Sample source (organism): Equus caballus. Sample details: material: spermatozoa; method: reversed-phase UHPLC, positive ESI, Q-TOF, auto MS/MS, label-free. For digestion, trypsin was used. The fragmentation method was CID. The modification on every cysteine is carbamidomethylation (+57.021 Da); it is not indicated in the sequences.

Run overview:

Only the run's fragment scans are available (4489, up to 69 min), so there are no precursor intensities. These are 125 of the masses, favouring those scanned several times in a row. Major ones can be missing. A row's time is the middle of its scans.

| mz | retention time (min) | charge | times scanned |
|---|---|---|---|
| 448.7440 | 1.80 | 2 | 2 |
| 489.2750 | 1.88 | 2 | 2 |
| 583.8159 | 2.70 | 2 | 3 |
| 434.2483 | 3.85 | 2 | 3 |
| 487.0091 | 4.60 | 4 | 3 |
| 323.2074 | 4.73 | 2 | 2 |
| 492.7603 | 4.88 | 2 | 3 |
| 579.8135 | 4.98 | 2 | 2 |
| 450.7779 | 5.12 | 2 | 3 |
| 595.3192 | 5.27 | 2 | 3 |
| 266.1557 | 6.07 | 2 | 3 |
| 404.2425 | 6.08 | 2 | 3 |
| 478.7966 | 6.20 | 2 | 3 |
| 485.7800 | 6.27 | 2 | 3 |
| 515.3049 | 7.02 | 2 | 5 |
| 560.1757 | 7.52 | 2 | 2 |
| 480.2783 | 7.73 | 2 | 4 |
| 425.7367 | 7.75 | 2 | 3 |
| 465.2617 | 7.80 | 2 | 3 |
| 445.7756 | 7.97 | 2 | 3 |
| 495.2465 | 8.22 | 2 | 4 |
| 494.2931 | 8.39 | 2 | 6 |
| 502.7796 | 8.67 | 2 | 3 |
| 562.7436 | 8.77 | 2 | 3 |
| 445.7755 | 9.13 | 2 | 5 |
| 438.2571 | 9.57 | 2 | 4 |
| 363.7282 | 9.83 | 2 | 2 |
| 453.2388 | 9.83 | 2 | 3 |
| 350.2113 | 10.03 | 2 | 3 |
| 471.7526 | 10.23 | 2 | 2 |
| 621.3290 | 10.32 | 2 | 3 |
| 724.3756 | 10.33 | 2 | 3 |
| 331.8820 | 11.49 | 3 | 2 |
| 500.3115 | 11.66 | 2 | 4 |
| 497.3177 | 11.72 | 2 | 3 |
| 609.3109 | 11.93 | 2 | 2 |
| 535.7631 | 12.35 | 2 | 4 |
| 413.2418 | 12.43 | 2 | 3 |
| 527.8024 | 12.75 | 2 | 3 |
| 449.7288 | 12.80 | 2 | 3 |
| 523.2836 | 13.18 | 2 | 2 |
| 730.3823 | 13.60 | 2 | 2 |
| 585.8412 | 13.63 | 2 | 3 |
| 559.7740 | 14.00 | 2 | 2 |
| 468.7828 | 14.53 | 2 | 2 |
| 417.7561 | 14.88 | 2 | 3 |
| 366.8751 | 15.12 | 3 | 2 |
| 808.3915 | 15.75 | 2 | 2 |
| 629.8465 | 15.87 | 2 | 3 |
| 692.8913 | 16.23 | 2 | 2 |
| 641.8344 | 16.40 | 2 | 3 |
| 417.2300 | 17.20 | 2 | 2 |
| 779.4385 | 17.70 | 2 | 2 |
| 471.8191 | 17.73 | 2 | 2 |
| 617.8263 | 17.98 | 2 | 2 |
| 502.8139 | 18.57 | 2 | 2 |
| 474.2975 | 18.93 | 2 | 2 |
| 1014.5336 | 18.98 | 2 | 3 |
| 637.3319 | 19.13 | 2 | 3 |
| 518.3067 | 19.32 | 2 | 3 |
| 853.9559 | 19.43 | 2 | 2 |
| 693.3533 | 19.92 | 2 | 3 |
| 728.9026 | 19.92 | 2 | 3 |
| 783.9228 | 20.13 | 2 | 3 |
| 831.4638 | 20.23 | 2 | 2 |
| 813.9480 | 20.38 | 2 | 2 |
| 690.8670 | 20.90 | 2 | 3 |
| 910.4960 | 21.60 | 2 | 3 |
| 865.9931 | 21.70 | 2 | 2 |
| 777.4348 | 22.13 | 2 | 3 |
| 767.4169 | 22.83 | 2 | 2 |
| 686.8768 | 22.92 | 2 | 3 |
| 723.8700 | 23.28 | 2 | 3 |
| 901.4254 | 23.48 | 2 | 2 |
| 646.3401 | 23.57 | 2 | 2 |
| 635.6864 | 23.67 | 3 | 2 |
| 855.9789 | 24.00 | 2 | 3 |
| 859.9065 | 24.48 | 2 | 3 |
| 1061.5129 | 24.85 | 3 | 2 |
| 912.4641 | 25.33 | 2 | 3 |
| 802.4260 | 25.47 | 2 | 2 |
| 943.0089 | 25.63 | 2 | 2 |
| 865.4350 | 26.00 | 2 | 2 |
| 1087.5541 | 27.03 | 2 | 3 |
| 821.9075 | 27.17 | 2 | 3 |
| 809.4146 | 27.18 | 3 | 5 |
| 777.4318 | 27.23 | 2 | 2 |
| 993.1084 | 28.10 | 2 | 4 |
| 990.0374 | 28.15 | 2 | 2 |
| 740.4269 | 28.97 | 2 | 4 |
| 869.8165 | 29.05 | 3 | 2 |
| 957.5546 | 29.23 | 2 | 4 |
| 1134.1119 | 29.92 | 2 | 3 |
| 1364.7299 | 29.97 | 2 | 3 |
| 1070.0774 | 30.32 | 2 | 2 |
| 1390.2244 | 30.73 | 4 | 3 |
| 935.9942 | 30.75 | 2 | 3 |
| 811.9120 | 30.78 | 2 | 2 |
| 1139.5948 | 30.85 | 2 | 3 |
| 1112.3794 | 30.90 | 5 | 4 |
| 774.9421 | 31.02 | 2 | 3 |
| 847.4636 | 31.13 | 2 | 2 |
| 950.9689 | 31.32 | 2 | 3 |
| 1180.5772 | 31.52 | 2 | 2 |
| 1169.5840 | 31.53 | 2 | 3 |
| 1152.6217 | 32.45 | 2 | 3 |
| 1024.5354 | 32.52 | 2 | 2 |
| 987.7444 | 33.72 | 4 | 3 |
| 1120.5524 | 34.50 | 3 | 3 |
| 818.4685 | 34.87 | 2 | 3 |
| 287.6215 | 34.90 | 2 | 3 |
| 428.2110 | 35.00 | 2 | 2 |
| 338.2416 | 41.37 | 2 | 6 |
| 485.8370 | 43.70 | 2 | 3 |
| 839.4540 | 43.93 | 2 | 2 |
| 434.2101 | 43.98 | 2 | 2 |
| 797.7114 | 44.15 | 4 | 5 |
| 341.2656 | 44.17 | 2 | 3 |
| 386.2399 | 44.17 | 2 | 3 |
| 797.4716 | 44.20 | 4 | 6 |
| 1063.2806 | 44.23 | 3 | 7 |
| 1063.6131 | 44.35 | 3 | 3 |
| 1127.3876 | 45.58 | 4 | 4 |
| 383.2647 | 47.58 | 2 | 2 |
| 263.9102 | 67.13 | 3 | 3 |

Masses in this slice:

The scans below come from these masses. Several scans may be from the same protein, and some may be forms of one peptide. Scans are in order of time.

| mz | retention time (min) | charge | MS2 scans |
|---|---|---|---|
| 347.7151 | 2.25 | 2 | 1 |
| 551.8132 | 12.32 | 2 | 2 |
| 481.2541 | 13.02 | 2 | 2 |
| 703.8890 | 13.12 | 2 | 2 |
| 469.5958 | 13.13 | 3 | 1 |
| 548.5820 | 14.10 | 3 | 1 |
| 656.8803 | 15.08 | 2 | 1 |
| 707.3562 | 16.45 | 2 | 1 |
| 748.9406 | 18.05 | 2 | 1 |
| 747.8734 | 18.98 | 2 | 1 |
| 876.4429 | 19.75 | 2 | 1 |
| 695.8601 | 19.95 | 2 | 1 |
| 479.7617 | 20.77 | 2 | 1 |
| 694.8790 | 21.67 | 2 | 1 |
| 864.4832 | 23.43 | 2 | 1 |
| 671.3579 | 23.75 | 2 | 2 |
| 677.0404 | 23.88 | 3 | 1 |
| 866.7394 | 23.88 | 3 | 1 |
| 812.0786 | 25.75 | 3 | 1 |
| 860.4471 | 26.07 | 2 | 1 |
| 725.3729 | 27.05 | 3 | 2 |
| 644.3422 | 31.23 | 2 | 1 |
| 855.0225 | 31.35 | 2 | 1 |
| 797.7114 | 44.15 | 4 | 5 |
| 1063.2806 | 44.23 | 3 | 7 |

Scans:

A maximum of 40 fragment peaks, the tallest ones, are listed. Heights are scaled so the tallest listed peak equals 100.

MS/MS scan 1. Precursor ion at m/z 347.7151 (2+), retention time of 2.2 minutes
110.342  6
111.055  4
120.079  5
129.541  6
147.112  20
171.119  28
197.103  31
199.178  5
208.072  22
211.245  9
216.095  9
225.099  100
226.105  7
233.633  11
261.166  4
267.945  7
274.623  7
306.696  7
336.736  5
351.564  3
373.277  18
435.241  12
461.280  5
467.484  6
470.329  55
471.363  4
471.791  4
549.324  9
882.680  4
Fragment annotation: none made
Best match: unassigned

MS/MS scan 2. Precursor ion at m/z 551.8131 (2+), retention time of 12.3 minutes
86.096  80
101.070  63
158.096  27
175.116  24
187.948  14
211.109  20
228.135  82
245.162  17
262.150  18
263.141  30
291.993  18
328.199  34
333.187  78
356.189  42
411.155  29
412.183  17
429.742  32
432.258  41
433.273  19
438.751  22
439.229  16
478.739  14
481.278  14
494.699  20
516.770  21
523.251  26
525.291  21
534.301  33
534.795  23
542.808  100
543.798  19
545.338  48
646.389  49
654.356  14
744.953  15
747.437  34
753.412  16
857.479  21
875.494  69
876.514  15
Fragment annotation:
86.096	imm. L/I
101.070	imm. Q
175.116	y1
211.109	b2-NH3
228.135	b2
262.150	y2
328.199	a3
333.187	y3
356.189	b3
429.742	y8-NH3(2+)
432.258	y4
439.229	b4-H2O
542.808	prec-H2O(2+)
545.338	y5
646.389	y6
654.356	b6-NH3
747.437	y7
753.412	b7-NH3
857.479	y8-H2O
875.494	y8
Best match: LNQTTLVASR
Certainty: very high
Alternatives: n/a
Protein: Cytochrome c oxidase subunit 2 (MT-CO2, P48660)

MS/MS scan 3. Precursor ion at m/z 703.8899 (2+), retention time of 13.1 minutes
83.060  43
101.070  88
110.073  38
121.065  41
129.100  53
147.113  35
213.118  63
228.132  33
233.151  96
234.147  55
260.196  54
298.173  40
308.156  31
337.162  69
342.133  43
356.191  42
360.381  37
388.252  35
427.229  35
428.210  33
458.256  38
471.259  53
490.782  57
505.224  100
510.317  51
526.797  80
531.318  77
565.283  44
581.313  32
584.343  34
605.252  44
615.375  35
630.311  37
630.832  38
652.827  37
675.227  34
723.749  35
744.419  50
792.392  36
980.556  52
Fragment annotation:
101.070	imm. Q
110.073	imm. H
129.100	y1-H2O
147.113	y1
228.132	b2
260.196	y2
337.162	int QAH
356.191	b3
388.252	y3
427.229	b4
490.782	y8(2+)
565.283	b10-H2O(2+)
581.313	y10-H2O(2+)
615.375	y5
630.832	b11(2+)
744.419	y6
792.392	b7
980.556	y8
Best match: LNQAHVEVQQLK
Certainty: very high
Alternatives: n/a
Protein: Outer dense fiber protein 2 (ODF2, A0A3Q2H439)

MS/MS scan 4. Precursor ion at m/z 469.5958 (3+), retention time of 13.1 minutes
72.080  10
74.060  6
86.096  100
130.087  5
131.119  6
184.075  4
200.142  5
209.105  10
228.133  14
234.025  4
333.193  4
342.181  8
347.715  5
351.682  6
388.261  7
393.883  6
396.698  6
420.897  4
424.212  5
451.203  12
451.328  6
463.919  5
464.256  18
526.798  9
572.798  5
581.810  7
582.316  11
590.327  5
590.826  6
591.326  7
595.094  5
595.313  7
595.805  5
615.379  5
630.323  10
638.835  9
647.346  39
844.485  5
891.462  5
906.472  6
The same neutral mass as scan 3, at another charge and at about the same time. The peaks in common include that scan's b2, y3 and y5.
Fragment annotation:
72.080	imm. V
74.060	y1(2+)
86.096	imm. L/I
130.087	y1-NH3
200.142	a2
228.133	b2
388.261	y3
393.883	y10(3+)
396.698	b7(2+)
451.203	int NQAH
463.919	prec-NH3(3+)
581.810	y10-NH3(2+)
590.327	y10(2+)
590.826	y10(2+) 13C
591.326	y10(2+) 13C2
615.379	y5
638.835	y11-NH3(2+)
647.346	y11(2+)
891.462	b8
Best match: LNQAHVEVQQLK
Certainty: very high
Alternatives: n/a
Protein: Outer dense fiber protein 2 (ODF2, A0A3Q2H439)

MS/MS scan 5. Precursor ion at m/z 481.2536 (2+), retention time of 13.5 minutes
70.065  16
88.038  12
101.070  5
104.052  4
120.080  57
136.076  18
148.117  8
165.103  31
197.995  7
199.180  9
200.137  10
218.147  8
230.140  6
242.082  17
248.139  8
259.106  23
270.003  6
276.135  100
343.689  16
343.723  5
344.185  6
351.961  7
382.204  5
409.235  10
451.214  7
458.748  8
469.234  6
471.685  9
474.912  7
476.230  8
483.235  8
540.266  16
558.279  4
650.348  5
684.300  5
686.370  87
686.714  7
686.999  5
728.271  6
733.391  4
Fragment annotation:
70.065	imm. P
101.070	imm. Q
120.080	imm. F
200.137	y2-H2O
218.147	y2
248.139	a2
259.106	b2-NH3
276.135	b2
343.689	y6(2+)
476.230	y4
540.266	int PLEEA
686.370	y6
Best match: FQPLEEAK
Certainty: moderate
Alternatives: n/a
Protein: IQ domain-containing protein N (A0A9L0S995), if the peptide is right

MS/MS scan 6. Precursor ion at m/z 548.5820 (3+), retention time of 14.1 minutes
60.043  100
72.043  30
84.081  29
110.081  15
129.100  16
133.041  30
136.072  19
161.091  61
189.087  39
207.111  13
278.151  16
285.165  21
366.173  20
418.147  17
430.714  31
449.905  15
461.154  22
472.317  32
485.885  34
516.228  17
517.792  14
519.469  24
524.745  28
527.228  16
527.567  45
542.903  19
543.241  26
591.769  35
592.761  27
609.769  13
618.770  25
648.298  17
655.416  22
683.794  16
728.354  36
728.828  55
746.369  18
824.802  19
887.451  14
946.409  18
Fragment annotation:
60.043	a1
84.081	imm. K-NH3
129.100	y1-H2O
133.041	imm. C(cam)
161.091	a2
189.087	b2
278.151	y2
366.173	int HVE
485.885	y12(3+)
542.903	prec-NH3(3+)
543.241	prec-NH3(3+) 13C
591.769	y10(2+)
683.794	b12(2+)
946.409	y8
Best match: STCLVHHVEGDMMK
Certainty: high
Alternatives: n/a
Protein: IQ domain-containing protein N (A0A9L0S995)

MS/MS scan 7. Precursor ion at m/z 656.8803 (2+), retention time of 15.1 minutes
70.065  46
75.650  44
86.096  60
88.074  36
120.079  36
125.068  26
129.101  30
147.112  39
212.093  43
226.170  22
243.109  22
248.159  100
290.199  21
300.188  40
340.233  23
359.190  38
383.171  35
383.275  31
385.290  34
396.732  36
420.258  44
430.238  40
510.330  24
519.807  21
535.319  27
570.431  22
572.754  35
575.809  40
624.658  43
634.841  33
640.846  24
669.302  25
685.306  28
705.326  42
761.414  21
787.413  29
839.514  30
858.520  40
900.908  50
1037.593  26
Fragment annotation:
70.065	imm. P
86.096	imm. L/I
129.101	y1-H2O
147.112	y1
248.159	y2
290.199	b5-H2O(2+)
359.190	y3-H2O
383.275	b3
420.258	b7(2+)
839.514	b7
Best match: RLITLQNPETK
Certainty: high
Alternatives: n/a
Protein: NADH-cytochrome b5 reductase (CYB5R2, A0A9L0TM57)

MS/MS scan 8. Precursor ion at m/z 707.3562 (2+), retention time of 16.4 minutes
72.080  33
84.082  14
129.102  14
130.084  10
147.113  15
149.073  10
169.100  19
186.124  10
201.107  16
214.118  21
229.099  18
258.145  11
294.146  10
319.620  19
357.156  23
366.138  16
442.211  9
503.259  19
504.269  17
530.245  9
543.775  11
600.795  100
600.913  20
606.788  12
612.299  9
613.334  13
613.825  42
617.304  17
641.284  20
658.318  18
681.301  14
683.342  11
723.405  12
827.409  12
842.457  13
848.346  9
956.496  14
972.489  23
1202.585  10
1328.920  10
Fragment annotation:
72.080	imm. V
84.082	imm. K-NH3
129.102	y1-H2O
130.084	y1-NH3
147.113	y1
186.124	a2
201.107	int PM-CO
214.118	b2
229.099	int PM
258.145	y2-NH3
294.146	b3-NH3
357.156	int PMQ
442.211	b4
503.259	y4
600.795	y10(2+)
617.304	y5
681.301	b6-NH3
827.409	y7-NH3
972.489	y8
Best match: VNPMQQVNPMQK
Certainty: high
Alternatives: n/a
Protein: Uncharacterized protein (A0A3Q2H3V5)

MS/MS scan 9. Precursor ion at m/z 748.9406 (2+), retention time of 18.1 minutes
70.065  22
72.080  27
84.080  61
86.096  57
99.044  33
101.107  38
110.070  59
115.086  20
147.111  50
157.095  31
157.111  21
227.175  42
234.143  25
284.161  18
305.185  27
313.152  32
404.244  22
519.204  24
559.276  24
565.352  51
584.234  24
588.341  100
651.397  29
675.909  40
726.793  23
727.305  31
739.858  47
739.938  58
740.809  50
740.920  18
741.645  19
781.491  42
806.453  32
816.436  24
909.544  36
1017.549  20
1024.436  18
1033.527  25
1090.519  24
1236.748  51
Fragment annotation:
70.065	imm. P
72.080	imm. V
84.080	imm. K-NH3
86.096	imm. L/I
101.107	imm. K
147.111	y1
234.143	y2
284.161	int PSV
305.185	y3
404.244	y4
588.341	y6
739.938	prec-H2O(2+)
781.491	b7
909.544	b8
Best match: RLTPSLLQPSVASK
Certainty: high
Alternatives: n/a
Protein: IQ domain-containing protein N (A0A9L0S995)

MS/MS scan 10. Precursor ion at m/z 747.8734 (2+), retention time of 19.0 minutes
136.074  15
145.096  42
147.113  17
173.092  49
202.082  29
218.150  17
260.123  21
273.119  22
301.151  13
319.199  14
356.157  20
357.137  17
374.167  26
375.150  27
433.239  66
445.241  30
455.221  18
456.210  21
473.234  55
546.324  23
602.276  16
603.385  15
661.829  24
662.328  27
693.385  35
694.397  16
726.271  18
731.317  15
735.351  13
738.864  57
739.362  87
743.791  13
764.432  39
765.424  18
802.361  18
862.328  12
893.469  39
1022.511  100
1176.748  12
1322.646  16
Fragment annotation:
145.096	a2
147.113	y1
173.092	b2
202.082	int SN
218.150	y2
260.123	b3
273.119	int ASN
301.151	int SNV
319.199	y3
356.157	b4-H2O
357.137	b4-NH3
374.167	b4
433.239	y4
445.241	a5
455.221	b5-H2O
456.210	b5-NH3
473.234	b5
546.324	y5
602.276	b6
661.829	y12(2+)
662.328	y12(2+) 13C
693.385	y6
731.317	b7
738.864	prec-H2O(2+)
739.362	prec-NH3(2+)
764.432	y7
802.361	b8
893.469	y8
1022.511	y9
1322.646	y12
Best match: TASNVEEAFINTAK
Certainty: very high
Alternatives: n/a
Protein: a variant or close relative of RAB2B, member RAS oncogene family (RAB2B, F7AWD2)

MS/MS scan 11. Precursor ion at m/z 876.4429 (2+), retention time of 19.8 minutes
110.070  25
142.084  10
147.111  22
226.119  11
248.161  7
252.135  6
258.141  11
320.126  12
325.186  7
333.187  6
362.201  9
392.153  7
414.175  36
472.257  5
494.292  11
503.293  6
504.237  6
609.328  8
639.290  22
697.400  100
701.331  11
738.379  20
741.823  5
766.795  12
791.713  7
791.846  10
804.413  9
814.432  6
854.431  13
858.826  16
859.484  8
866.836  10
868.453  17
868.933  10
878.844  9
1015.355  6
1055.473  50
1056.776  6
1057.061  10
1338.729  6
Fragment annotation:
110.070	imm. H
147.111	y1
226.119	int PQ
252.135	int PPG
325.186	int PQV
333.187	y2
414.175	b3
503.293	y4
639.290	b5
697.400	y6
701.331	b13-H2O(2+)
738.379	y13(2+)
1055.473	b9
1338.729	y12
Best match: FEHPQVTTDPPGLWK
Certainty: very high
Alternatives: n/a
Protein: Transmembrane protein 89 (A0A9L0SYS4)

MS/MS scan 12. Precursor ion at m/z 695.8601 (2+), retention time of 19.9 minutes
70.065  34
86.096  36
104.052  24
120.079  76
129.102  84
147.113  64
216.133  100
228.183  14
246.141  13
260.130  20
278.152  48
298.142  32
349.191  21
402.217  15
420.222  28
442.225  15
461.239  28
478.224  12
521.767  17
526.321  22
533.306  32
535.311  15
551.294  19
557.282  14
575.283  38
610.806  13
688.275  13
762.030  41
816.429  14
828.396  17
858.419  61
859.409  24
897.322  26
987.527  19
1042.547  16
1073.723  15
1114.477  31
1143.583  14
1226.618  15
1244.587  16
Fragment annotation:
70.065	imm. P
86.096	imm. L/I
104.052	imm. M
120.079	imm. F
129.102	y1-H2O
147.113	y1
216.133	int SK
278.152	y2
349.191	y3
420.222	int GFSK
478.224	y4
521.767	b9(2+)
533.306	b5
557.282	b10(2+)
575.283	y5
610.806	y10(2+)
816.429	b7
858.419	y7
1042.547	b9
1226.618	b11-H2O
Best match: LGFSKPWPEAMK
Certainty: very high
Alternatives: n/a
Protein: Angiotensin-converting enzyme (ACE, F6ZSR4)

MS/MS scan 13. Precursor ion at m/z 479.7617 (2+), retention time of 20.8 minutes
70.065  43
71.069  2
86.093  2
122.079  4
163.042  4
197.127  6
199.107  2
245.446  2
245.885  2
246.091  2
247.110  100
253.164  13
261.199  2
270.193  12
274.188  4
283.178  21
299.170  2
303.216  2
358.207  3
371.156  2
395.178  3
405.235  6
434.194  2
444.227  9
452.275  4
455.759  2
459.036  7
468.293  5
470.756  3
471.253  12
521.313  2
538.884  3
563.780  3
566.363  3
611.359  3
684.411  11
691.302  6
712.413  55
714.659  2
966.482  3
Fragment annotation:
70.065	imm. P
71.069	imm. P 13C
199.107	int PT
247.110	y2
253.164	b2-NH3
270.193	b2
283.178	b5(2+)
405.235	b7(2+)
468.293	b4
470.756	prec-H2O(2+)
471.253	prec-NH3(2+)
712.413	b6
Best match: LRPTPFPM
Certainty: high
Alternatives: n/a
Protein: Chromosome 5 C1orf56 homolog (A0A9L0SLJ4)

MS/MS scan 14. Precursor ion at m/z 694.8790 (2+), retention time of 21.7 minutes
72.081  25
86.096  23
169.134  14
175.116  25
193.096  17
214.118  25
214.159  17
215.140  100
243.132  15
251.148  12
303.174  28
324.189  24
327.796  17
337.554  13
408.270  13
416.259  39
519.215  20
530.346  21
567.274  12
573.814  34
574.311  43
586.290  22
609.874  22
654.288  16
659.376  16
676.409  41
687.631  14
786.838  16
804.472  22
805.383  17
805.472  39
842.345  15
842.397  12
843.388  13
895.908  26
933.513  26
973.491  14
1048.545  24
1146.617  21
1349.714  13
Fragment annotation:
72.081	imm. V
86.096	imm. L/I
175.116	y1
214.118	int VN
215.140	a2
243.132	b2
303.174	y2
324.189	b3-H2O
416.259	y3
519.215	int NEQF
567.274	b5-H2O
573.814	y9(2+)
574.311	y9(2+) 13C
659.376	y5-NH3
676.409	y5
804.472	y6
842.397	b7-H2O
843.388	b7-NH3
933.513	y7
973.491	b8
1146.617	y9
Best match: EIVNEQFLLQR
Certainty: very high
Alternatives: n/a
Protein: Very long-chain specific acyl-CoA dehydrogenase, mitochondrial (ACADVL, A0A3Q2H2J1)

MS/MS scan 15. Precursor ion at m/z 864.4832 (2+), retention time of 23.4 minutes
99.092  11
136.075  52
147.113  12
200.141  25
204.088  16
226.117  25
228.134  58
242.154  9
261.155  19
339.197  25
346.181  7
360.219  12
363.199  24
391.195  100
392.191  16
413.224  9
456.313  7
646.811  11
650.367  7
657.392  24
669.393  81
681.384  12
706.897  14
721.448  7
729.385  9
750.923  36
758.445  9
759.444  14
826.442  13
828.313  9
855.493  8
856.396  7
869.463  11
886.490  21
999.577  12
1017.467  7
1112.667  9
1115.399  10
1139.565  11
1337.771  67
Fragment annotation:
136.075	imm. Y
147.113	y1
200.141	a2
226.117	int PQ
228.134	b2
261.155	y2
360.219	y3
363.199	a3
391.195	b3
657.392	y6
669.393	y12(2+)
729.385	b6
750.923	y13(2+)
758.445	y7
855.493	prec-H2O(2+)
869.463	y8-NH3
886.490	y8
999.577	y9
1112.667	y10
1337.771	y12
Best match: NLYPQLIQTPSIVNK
Certainty: very high
Alternatives: n/a
Protein: Phospholipase B-like (PLBD1, A0A9L0S1D6)

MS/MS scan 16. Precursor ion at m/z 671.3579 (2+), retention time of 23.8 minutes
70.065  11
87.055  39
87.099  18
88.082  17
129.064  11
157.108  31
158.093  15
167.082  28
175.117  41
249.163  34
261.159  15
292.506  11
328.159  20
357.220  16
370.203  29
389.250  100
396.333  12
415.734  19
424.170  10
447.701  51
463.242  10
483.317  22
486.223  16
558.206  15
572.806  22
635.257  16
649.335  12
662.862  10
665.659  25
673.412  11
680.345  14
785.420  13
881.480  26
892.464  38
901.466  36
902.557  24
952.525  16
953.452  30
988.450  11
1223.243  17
Fragment annotation: none made
Best match: unidentified

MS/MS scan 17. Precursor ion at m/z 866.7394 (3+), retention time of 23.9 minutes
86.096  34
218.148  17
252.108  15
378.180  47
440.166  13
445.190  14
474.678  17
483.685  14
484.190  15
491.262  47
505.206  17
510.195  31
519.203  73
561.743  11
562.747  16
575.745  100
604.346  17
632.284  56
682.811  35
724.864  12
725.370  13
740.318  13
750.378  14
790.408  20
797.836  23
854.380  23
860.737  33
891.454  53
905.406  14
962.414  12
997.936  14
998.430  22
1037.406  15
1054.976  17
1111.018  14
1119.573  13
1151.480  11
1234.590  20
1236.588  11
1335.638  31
Fragment annotation:
86.096	imm. L/I
218.148	y2
252.108	b2
378.180	y3
440.166	b7(2+)
445.190	int LTDD
474.678	b8-H2O(2+)
483.685	b8(2+)
484.190	b8(2+) 13C
491.262	y4
510.195	b9-H2O(2+)
519.203	b9(2+)
575.745	b10(2+)
604.346	y5
632.284	b11(2+)
682.811	b12(2+)
724.864	y13(2+)
725.370	y13(2+) 13C
740.318	b13(2+)
790.408	y7
797.836	b14(2+)
854.380	b15(2+)
860.737	prec-H2O(3+)
891.454	y8
962.414	b17(2+)
997.936	b18(2+)
998.430	b18(2+) 13C
1037.406	b9
1111.018	b20(2+)
1119.573	y10
1234.590	y11
1335.638	y12
Best match: NHCHVACSALLTDDLTDAIICAK
Certainty: very high
Alternatives: n/a
Protein: Lysozyme D1 (LOC100055156, F7DXW1)

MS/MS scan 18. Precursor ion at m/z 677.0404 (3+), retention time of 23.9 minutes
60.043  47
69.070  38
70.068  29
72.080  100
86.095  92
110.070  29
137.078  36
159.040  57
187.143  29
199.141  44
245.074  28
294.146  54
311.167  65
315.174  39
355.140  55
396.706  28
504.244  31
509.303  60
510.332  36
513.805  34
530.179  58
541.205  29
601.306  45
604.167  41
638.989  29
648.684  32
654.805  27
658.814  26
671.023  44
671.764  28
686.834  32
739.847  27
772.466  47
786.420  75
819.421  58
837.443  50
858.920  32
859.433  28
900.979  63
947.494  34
Fragment annotation:
60.043	imm. S
86.095	imm. L/I
110.070	imm. H
187.143	y3(2+)
510.332	y4
671.023	prec-H2O(3+)
Best match: TKDEFLINSQTIEHIIK
Certainty: low
Alternatives: n/a
Protein: Isoleucine--tRNA ligase, mitochondrial (IARS2, A0A3Q2I7V9), if the peptide is right

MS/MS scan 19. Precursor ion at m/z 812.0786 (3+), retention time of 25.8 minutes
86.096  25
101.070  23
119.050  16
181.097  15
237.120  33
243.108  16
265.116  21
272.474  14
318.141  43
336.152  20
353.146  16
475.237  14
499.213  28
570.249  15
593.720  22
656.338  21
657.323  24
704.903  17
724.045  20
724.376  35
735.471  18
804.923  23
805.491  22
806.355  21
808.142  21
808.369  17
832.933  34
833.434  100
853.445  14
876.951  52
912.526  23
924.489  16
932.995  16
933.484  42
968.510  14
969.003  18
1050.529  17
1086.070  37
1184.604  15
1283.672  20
Fragment annotation:
86.096	imm. L/I
101.070	imm. Q
237.120	a2
243.108	int QGG
265.116	b2
318.141	b3-H2O
336.152	b3
475.237	y3
499.213	b4
570.249	b5
832.933	y15(2+)
924.489	y17-NH3(2+)
932.995	y17(2+)
968.510	y18(2+)
969.003	y18(2+) 13C
Best match: YTAYAISGPTVQGGLPVFHWNR
Certainty: high
Alternatives: n/a
Protein: Phospholipase B-like (PLBD1, A0A9L0S1D6)

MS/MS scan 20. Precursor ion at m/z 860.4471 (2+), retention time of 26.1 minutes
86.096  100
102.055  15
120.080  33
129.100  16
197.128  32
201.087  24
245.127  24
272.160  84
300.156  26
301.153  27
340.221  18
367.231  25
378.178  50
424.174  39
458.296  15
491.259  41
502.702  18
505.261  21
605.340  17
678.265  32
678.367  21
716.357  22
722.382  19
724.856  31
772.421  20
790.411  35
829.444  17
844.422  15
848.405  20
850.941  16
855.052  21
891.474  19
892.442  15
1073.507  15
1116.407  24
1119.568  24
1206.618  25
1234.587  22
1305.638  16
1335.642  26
Against scan 17, the neutral mass is about 878.32 Da lighter. The peaks in common include scan 17's y3, y4, y7, y8, y10, y11, y12 and y13(2+).
Fragment annotation:
86.096	imm. L/I
129.100	y1-H2O
272.160	b3
300.156	int DAI
367.231	b4-H2O
378.178	y3
491.259	y4
716.357	b7
724.856	y13(2+)
790.411	y7
829.444	b8
891.474	y8
1119.568	y10
1234.587	y11
1335.642	y12
Best match: SALLTDDLTDAIICAK
Certainty: very high
Alternatives: n/a
Protein: Lysozyme D1 (LOC100055156, F7DXW1)

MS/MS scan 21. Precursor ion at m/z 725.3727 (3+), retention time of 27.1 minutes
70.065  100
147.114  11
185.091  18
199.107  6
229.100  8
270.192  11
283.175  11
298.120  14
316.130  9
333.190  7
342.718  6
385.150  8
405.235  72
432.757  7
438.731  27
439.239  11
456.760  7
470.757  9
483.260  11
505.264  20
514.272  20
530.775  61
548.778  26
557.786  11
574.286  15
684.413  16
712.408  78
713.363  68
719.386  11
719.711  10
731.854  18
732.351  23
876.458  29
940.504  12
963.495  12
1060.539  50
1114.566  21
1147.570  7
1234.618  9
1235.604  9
Compared with scan 13, this peptide measures about 1215.59 Da heavier. The peaks in common include that scan's b2, b5(2+), b6 and b7(2+).
Fragment annotation:
70.065	imm. P
147.114	y1
185.091	int SP
199.107	int PT
229.100	int PM
270.192	b2
283.175	b5(2+)
298.120	int PMS-H2O
316.130	int PMS
333.190	y2
405.235	b7(2+)
438.731	y7(2+)
470.757	b8(2+)
505.264	b9-H2O(2+)
514.272	b9(2+)
530.775	y9(2+)
548.778	b10-H2O(2+)
557.786	b10(2+)
574.286	y10(2+)
684.413	a6
712.408	b6
731.854	y13(2+)
732.351	y13(2+) 13C
876.458	y7
940.504	b8
963.495	y8
1060.539	y9
1114.566	b10
1147.570	y10
1234.618	y11
Best match: LRPTPFPMSSPSPALDFWK
Certainty: very high
Alternatives: n/a
Protein: Chromosome 5 C1orf56 homolog (A0A9L0SLJ4)

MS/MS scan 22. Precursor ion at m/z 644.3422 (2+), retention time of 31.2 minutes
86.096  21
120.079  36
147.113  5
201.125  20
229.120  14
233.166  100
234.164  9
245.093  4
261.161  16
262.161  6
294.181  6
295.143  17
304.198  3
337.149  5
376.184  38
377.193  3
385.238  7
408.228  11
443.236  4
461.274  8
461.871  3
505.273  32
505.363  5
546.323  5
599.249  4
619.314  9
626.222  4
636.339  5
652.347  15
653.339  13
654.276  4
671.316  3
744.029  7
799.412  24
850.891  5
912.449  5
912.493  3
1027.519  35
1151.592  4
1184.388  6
Fragment annotation:
86.096	imm. L/I
120.079	imm. F
147.113	y1
201.125	int ID-CO
229.120	int ID
233.166	a2
261.161	b2
294.181	y2
295.143	int FF
376.184	b3
408.228	y3
505.273	y4
636.339	b5
652.347	y5
799.412	y6
912.493	y7
1027.519	y8
Best match: FIDIFFPNFK
Certainty: very high
Alternatives: n/a
Protein: Thioredoxin domain-containing protein 3 (NME8, F7A1E6)

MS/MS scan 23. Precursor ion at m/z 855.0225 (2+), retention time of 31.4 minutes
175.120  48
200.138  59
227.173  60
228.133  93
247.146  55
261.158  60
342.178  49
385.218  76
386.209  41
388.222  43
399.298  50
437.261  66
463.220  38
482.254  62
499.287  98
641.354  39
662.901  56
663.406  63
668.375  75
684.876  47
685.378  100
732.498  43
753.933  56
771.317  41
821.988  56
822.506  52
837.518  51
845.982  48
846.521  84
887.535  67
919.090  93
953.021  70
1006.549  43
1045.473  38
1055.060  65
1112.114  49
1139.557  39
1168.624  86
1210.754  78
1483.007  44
Fragment annotation:
227.173	b2
261.158	y2
482.254	b5-NH3
499.287	b5
662.901	y12(2+)
663.406	y12(2+) 13C
822.506	b8
887.535	y8
1210.754	y11
Best match: LIGTNPILPLVVFANK
Certainty: high
Alternatives: n/a
Protein: ARF like GTPase 9 (ARL9, F6PXG7)

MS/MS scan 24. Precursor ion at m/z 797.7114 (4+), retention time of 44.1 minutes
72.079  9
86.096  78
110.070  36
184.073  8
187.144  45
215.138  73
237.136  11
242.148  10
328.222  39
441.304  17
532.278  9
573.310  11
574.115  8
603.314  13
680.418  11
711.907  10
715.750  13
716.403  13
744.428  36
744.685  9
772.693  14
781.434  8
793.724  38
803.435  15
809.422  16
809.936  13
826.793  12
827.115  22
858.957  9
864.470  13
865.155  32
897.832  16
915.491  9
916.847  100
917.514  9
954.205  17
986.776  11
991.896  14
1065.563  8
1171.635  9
Fragment annotation:
72.079	imm. V
86.096	imm. L/I
110.070	imm. H
187.144	a2
215.138	b2
242.148	int LQ
328.222	b3
441.304	b4
532.278	y4
603.314	y5
716.403	y6
803.435	y7
809.422	y14(2+)
826.793	y22(3+)
858.957	y15(2+)
864.470	y23(3+)
915.491	y16(2+)
954.205	y26(3+)
991.896	y27(3+)
Best match: TLLLGVLHVLDALLVHIEGHLQSLATQQR
Certainty: high
Alternatives: n/a
Protein: Transmembrane protein 89 (A0A9L0SYS4)

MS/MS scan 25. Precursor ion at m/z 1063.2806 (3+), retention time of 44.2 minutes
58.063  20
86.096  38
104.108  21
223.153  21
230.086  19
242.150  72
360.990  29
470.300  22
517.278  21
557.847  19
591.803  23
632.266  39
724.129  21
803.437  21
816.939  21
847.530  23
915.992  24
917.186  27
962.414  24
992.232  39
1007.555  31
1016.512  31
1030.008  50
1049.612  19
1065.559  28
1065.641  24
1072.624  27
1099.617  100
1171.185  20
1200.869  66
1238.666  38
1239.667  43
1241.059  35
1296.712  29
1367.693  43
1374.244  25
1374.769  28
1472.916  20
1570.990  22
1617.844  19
Fragment annotation:
86.096	imm. L/I
803.437	y7
847.530	b8
1007.555	y18(2+)
1072.624	b20(2+)
1238.666	y11
1239.667	y22(2+)
1367.693	y12
1374.244	y25(2+)
1570.990	b15
1617.844	y14
Best match: TLLLGVLHVLDALLVHIEGHLQSLATQQR
Certainty: high
Alternatives: n/a
Protein: Transmembrane protein 89 (A0A9L0SYS4)

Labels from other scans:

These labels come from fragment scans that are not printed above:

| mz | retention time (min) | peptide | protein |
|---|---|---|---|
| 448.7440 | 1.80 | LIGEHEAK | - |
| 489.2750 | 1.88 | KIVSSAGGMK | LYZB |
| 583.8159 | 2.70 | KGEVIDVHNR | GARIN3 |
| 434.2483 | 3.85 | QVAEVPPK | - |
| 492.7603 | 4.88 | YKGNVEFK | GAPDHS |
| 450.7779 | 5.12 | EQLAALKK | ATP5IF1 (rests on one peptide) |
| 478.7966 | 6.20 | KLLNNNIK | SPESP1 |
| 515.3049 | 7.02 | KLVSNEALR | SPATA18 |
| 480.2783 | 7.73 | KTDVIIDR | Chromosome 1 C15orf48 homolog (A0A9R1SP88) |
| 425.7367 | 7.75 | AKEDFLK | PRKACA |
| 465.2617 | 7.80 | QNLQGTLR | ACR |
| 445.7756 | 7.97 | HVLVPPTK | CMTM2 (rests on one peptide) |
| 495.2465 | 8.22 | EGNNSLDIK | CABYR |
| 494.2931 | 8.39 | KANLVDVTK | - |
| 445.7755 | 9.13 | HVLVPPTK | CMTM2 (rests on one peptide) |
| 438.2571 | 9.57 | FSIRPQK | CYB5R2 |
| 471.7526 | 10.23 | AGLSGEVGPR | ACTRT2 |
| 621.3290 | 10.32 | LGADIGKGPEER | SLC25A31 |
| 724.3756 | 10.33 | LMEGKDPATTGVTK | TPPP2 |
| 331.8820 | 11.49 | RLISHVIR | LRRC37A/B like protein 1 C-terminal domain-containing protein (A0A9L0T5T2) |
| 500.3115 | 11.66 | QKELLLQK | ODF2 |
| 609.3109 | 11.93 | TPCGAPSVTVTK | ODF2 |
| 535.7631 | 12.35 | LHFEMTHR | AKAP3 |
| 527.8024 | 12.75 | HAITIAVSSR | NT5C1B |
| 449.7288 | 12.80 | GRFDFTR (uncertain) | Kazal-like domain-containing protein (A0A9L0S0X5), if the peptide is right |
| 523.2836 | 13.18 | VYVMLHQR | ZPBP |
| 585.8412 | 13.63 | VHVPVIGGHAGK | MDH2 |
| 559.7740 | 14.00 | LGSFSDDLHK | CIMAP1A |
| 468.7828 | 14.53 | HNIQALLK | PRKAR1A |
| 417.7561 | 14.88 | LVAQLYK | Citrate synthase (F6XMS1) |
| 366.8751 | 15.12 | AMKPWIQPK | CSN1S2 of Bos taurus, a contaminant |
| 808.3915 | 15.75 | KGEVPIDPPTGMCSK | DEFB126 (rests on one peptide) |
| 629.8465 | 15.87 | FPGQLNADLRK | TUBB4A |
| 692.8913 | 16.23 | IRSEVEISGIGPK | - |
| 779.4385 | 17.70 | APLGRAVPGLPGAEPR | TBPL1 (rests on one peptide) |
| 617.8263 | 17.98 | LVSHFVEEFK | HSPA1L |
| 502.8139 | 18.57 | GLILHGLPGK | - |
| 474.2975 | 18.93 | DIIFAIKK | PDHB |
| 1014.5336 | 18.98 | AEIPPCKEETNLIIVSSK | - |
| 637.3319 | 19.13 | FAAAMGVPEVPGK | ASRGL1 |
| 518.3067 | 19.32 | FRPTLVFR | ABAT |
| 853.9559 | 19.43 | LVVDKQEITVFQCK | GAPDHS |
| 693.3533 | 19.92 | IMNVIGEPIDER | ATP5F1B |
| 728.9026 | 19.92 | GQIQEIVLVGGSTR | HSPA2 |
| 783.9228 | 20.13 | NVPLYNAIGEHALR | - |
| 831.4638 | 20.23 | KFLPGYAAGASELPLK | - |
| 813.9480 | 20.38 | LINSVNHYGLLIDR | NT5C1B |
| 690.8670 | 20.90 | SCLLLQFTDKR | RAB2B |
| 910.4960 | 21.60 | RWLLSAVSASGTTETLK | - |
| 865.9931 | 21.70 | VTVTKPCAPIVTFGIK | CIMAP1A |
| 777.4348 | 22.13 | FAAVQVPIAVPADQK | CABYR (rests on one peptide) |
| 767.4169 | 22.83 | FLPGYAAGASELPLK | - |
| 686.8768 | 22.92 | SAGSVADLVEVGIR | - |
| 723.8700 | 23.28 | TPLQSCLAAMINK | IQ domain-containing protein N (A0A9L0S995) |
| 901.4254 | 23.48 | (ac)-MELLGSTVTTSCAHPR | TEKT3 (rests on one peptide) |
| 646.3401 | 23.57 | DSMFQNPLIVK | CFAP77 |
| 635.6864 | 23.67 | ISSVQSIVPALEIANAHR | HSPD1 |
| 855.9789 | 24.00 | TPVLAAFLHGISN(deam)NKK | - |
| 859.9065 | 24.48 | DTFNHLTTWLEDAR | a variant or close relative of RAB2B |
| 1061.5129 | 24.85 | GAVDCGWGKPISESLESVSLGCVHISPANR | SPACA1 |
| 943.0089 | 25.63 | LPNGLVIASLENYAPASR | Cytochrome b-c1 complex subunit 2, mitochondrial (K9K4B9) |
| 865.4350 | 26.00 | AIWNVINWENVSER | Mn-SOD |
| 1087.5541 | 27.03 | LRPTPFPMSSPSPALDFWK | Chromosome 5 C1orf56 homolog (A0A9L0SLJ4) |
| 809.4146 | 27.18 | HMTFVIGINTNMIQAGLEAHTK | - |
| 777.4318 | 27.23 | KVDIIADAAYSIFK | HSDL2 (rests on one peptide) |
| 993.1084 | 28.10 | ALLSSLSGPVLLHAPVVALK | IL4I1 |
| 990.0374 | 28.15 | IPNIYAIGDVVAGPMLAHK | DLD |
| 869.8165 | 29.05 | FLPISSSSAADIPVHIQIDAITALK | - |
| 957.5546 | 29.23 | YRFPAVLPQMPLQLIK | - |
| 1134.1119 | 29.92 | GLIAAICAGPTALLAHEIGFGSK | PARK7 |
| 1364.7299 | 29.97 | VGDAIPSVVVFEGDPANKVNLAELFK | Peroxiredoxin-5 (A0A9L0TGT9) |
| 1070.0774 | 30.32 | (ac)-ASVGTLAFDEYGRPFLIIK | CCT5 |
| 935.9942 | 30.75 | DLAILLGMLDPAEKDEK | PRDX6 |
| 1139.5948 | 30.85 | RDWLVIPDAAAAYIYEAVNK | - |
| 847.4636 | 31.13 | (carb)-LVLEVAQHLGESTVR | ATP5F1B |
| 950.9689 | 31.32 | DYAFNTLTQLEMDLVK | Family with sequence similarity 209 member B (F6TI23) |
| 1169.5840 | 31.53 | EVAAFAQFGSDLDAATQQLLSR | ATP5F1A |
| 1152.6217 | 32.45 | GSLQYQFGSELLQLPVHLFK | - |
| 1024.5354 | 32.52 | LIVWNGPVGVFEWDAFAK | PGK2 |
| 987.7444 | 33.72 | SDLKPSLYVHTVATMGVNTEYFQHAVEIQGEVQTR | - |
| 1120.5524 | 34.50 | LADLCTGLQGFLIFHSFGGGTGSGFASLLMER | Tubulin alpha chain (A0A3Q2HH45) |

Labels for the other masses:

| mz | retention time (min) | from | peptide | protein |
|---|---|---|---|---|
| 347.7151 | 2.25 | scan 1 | no label | - |
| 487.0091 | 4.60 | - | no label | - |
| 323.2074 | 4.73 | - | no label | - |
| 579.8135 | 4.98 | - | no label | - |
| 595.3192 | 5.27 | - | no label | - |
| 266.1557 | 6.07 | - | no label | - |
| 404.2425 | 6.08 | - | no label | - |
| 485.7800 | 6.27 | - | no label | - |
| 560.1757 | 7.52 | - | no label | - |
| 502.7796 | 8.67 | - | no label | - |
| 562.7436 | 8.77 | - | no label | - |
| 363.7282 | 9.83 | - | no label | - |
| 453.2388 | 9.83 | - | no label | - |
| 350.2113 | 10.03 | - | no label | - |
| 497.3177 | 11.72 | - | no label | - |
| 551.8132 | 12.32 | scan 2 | LNQTTLVASR | MT-CO2 |
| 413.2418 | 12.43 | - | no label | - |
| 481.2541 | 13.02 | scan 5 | FQPLEEAK (uncertain) | IQ domain-containing protein N (A0A9L0S995), if the peptide is right |
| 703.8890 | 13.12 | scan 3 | LNQAHVEVQQLK | ODF2 |
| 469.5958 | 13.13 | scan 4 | LNQAHVEVQQLK | ODF2 |
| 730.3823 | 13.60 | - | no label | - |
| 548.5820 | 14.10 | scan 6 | STCLVHHVEGDMMK | IQ domain-containing protein N (A0A9L0S995) |
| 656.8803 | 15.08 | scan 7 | RLITLQNPETK | CYB5R2 |
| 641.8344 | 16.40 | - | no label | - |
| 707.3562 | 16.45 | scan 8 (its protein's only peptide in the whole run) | VNPMQQVNPMQK | Uncharacterized protein (A0A3Q2H3V5) (rests on one peptide) |
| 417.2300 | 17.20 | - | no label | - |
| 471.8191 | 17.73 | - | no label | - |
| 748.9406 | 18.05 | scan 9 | RLTPSLLQPSVASK | IQ domain-containing protein N (A0A9L0S995) |
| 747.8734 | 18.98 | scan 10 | TASNVEEAFINTAK | a variant or close relative of RAB2B |
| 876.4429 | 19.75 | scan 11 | FEHPQVTTDPPGLWK | Transmembrane protein 89 (A0A9L0SYS4) |
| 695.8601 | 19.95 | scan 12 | LGFSKPWPEAMK | ACE |
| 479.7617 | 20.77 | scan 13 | LRPTPFPM | Chromosome 5 C1orf56 homolog (A0A9L0SLJ4) |
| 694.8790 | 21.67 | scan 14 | EIVNEQFLLQR | ACADVL |
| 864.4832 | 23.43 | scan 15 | NLYPQLIQTPSIVNK | PLBD1 |
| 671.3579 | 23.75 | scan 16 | no label | - |
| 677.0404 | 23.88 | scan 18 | TKDEFLINSQTIEHIIK (uncertain) | IARS2, if the peptide is right |
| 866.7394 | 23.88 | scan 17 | NHCHVACSALLTDDLTDAIICAK | Lysozyme D1 (F7DXW1) |
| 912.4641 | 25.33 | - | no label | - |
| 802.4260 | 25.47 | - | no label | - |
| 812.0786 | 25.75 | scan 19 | YTAYAISGPTVQGGLPVFHWNR | PLBD1 |
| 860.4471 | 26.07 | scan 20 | SALLTDDLTDAIICAK | Lysozyme D1 (F7DXW1) |
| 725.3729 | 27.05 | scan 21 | LRPTPFPMSSPSPALDFWK | Chromosome 5 C1orf56 homolog (A0A9L0SLJ4) |
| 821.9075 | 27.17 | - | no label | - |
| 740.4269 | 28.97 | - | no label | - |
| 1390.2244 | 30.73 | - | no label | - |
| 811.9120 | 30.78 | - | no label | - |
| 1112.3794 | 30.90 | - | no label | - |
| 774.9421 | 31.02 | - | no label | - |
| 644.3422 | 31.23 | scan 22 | FIDIFFPNFK | NME8 |
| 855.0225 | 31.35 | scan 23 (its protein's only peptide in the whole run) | LIGTNPILPLVVFANK | ARL9 (rests on one peptide) |
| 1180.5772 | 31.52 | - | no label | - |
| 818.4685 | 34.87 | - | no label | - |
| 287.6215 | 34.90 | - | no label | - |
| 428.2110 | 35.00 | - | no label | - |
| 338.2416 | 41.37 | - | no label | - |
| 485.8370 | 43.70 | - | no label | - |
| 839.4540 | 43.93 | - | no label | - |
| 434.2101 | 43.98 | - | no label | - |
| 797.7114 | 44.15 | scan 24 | TLLLGVLHVLDALLVHIEGHLQSLATQQR | Transmembrane protein 89 (A0A9L0SYS4) |
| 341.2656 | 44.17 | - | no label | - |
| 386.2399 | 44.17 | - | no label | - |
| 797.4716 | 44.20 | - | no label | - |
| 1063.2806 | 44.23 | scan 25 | TLLLGVLHVLDALLVHIEGHLQSLATQQR | Transmembrane protein 89 (A0A9L0SYS4) |
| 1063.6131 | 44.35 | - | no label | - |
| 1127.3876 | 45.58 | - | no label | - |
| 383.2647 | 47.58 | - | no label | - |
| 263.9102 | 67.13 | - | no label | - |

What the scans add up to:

- Scans 6 and 9: 2 peptides of IQ domain-containing protein N (A0A9L0S995). These scans cover residues 247-260 and 1728-1741 of its 3469 residues. Scan 5 may belong here too.
- Scans 11, 24 and 25: 2 peptides of Transmembrane protein 89 (A0A9L0SYS4). These scans cover residues 145-159 and 168-196 of its 231 residues.
- Scans 13 and 21: 2 peptides of Chromosome 5 C1orf56 homolog (A0A9L0SLJ4). These scans cover residues 392-410 of its 513 residues.
- Scans 15 and 19: 2 peptides of Phospholipase B-like (PLBD1, A0A9L0S1D6). These scans cover residues 121-135 and 504-525 of its 557 residues.
- Scans 17 and 20: 2 peptides of Lysozyme D1 (LOC100055156, F7DXW1). These scans cover residues 96-118 of its 152 residues.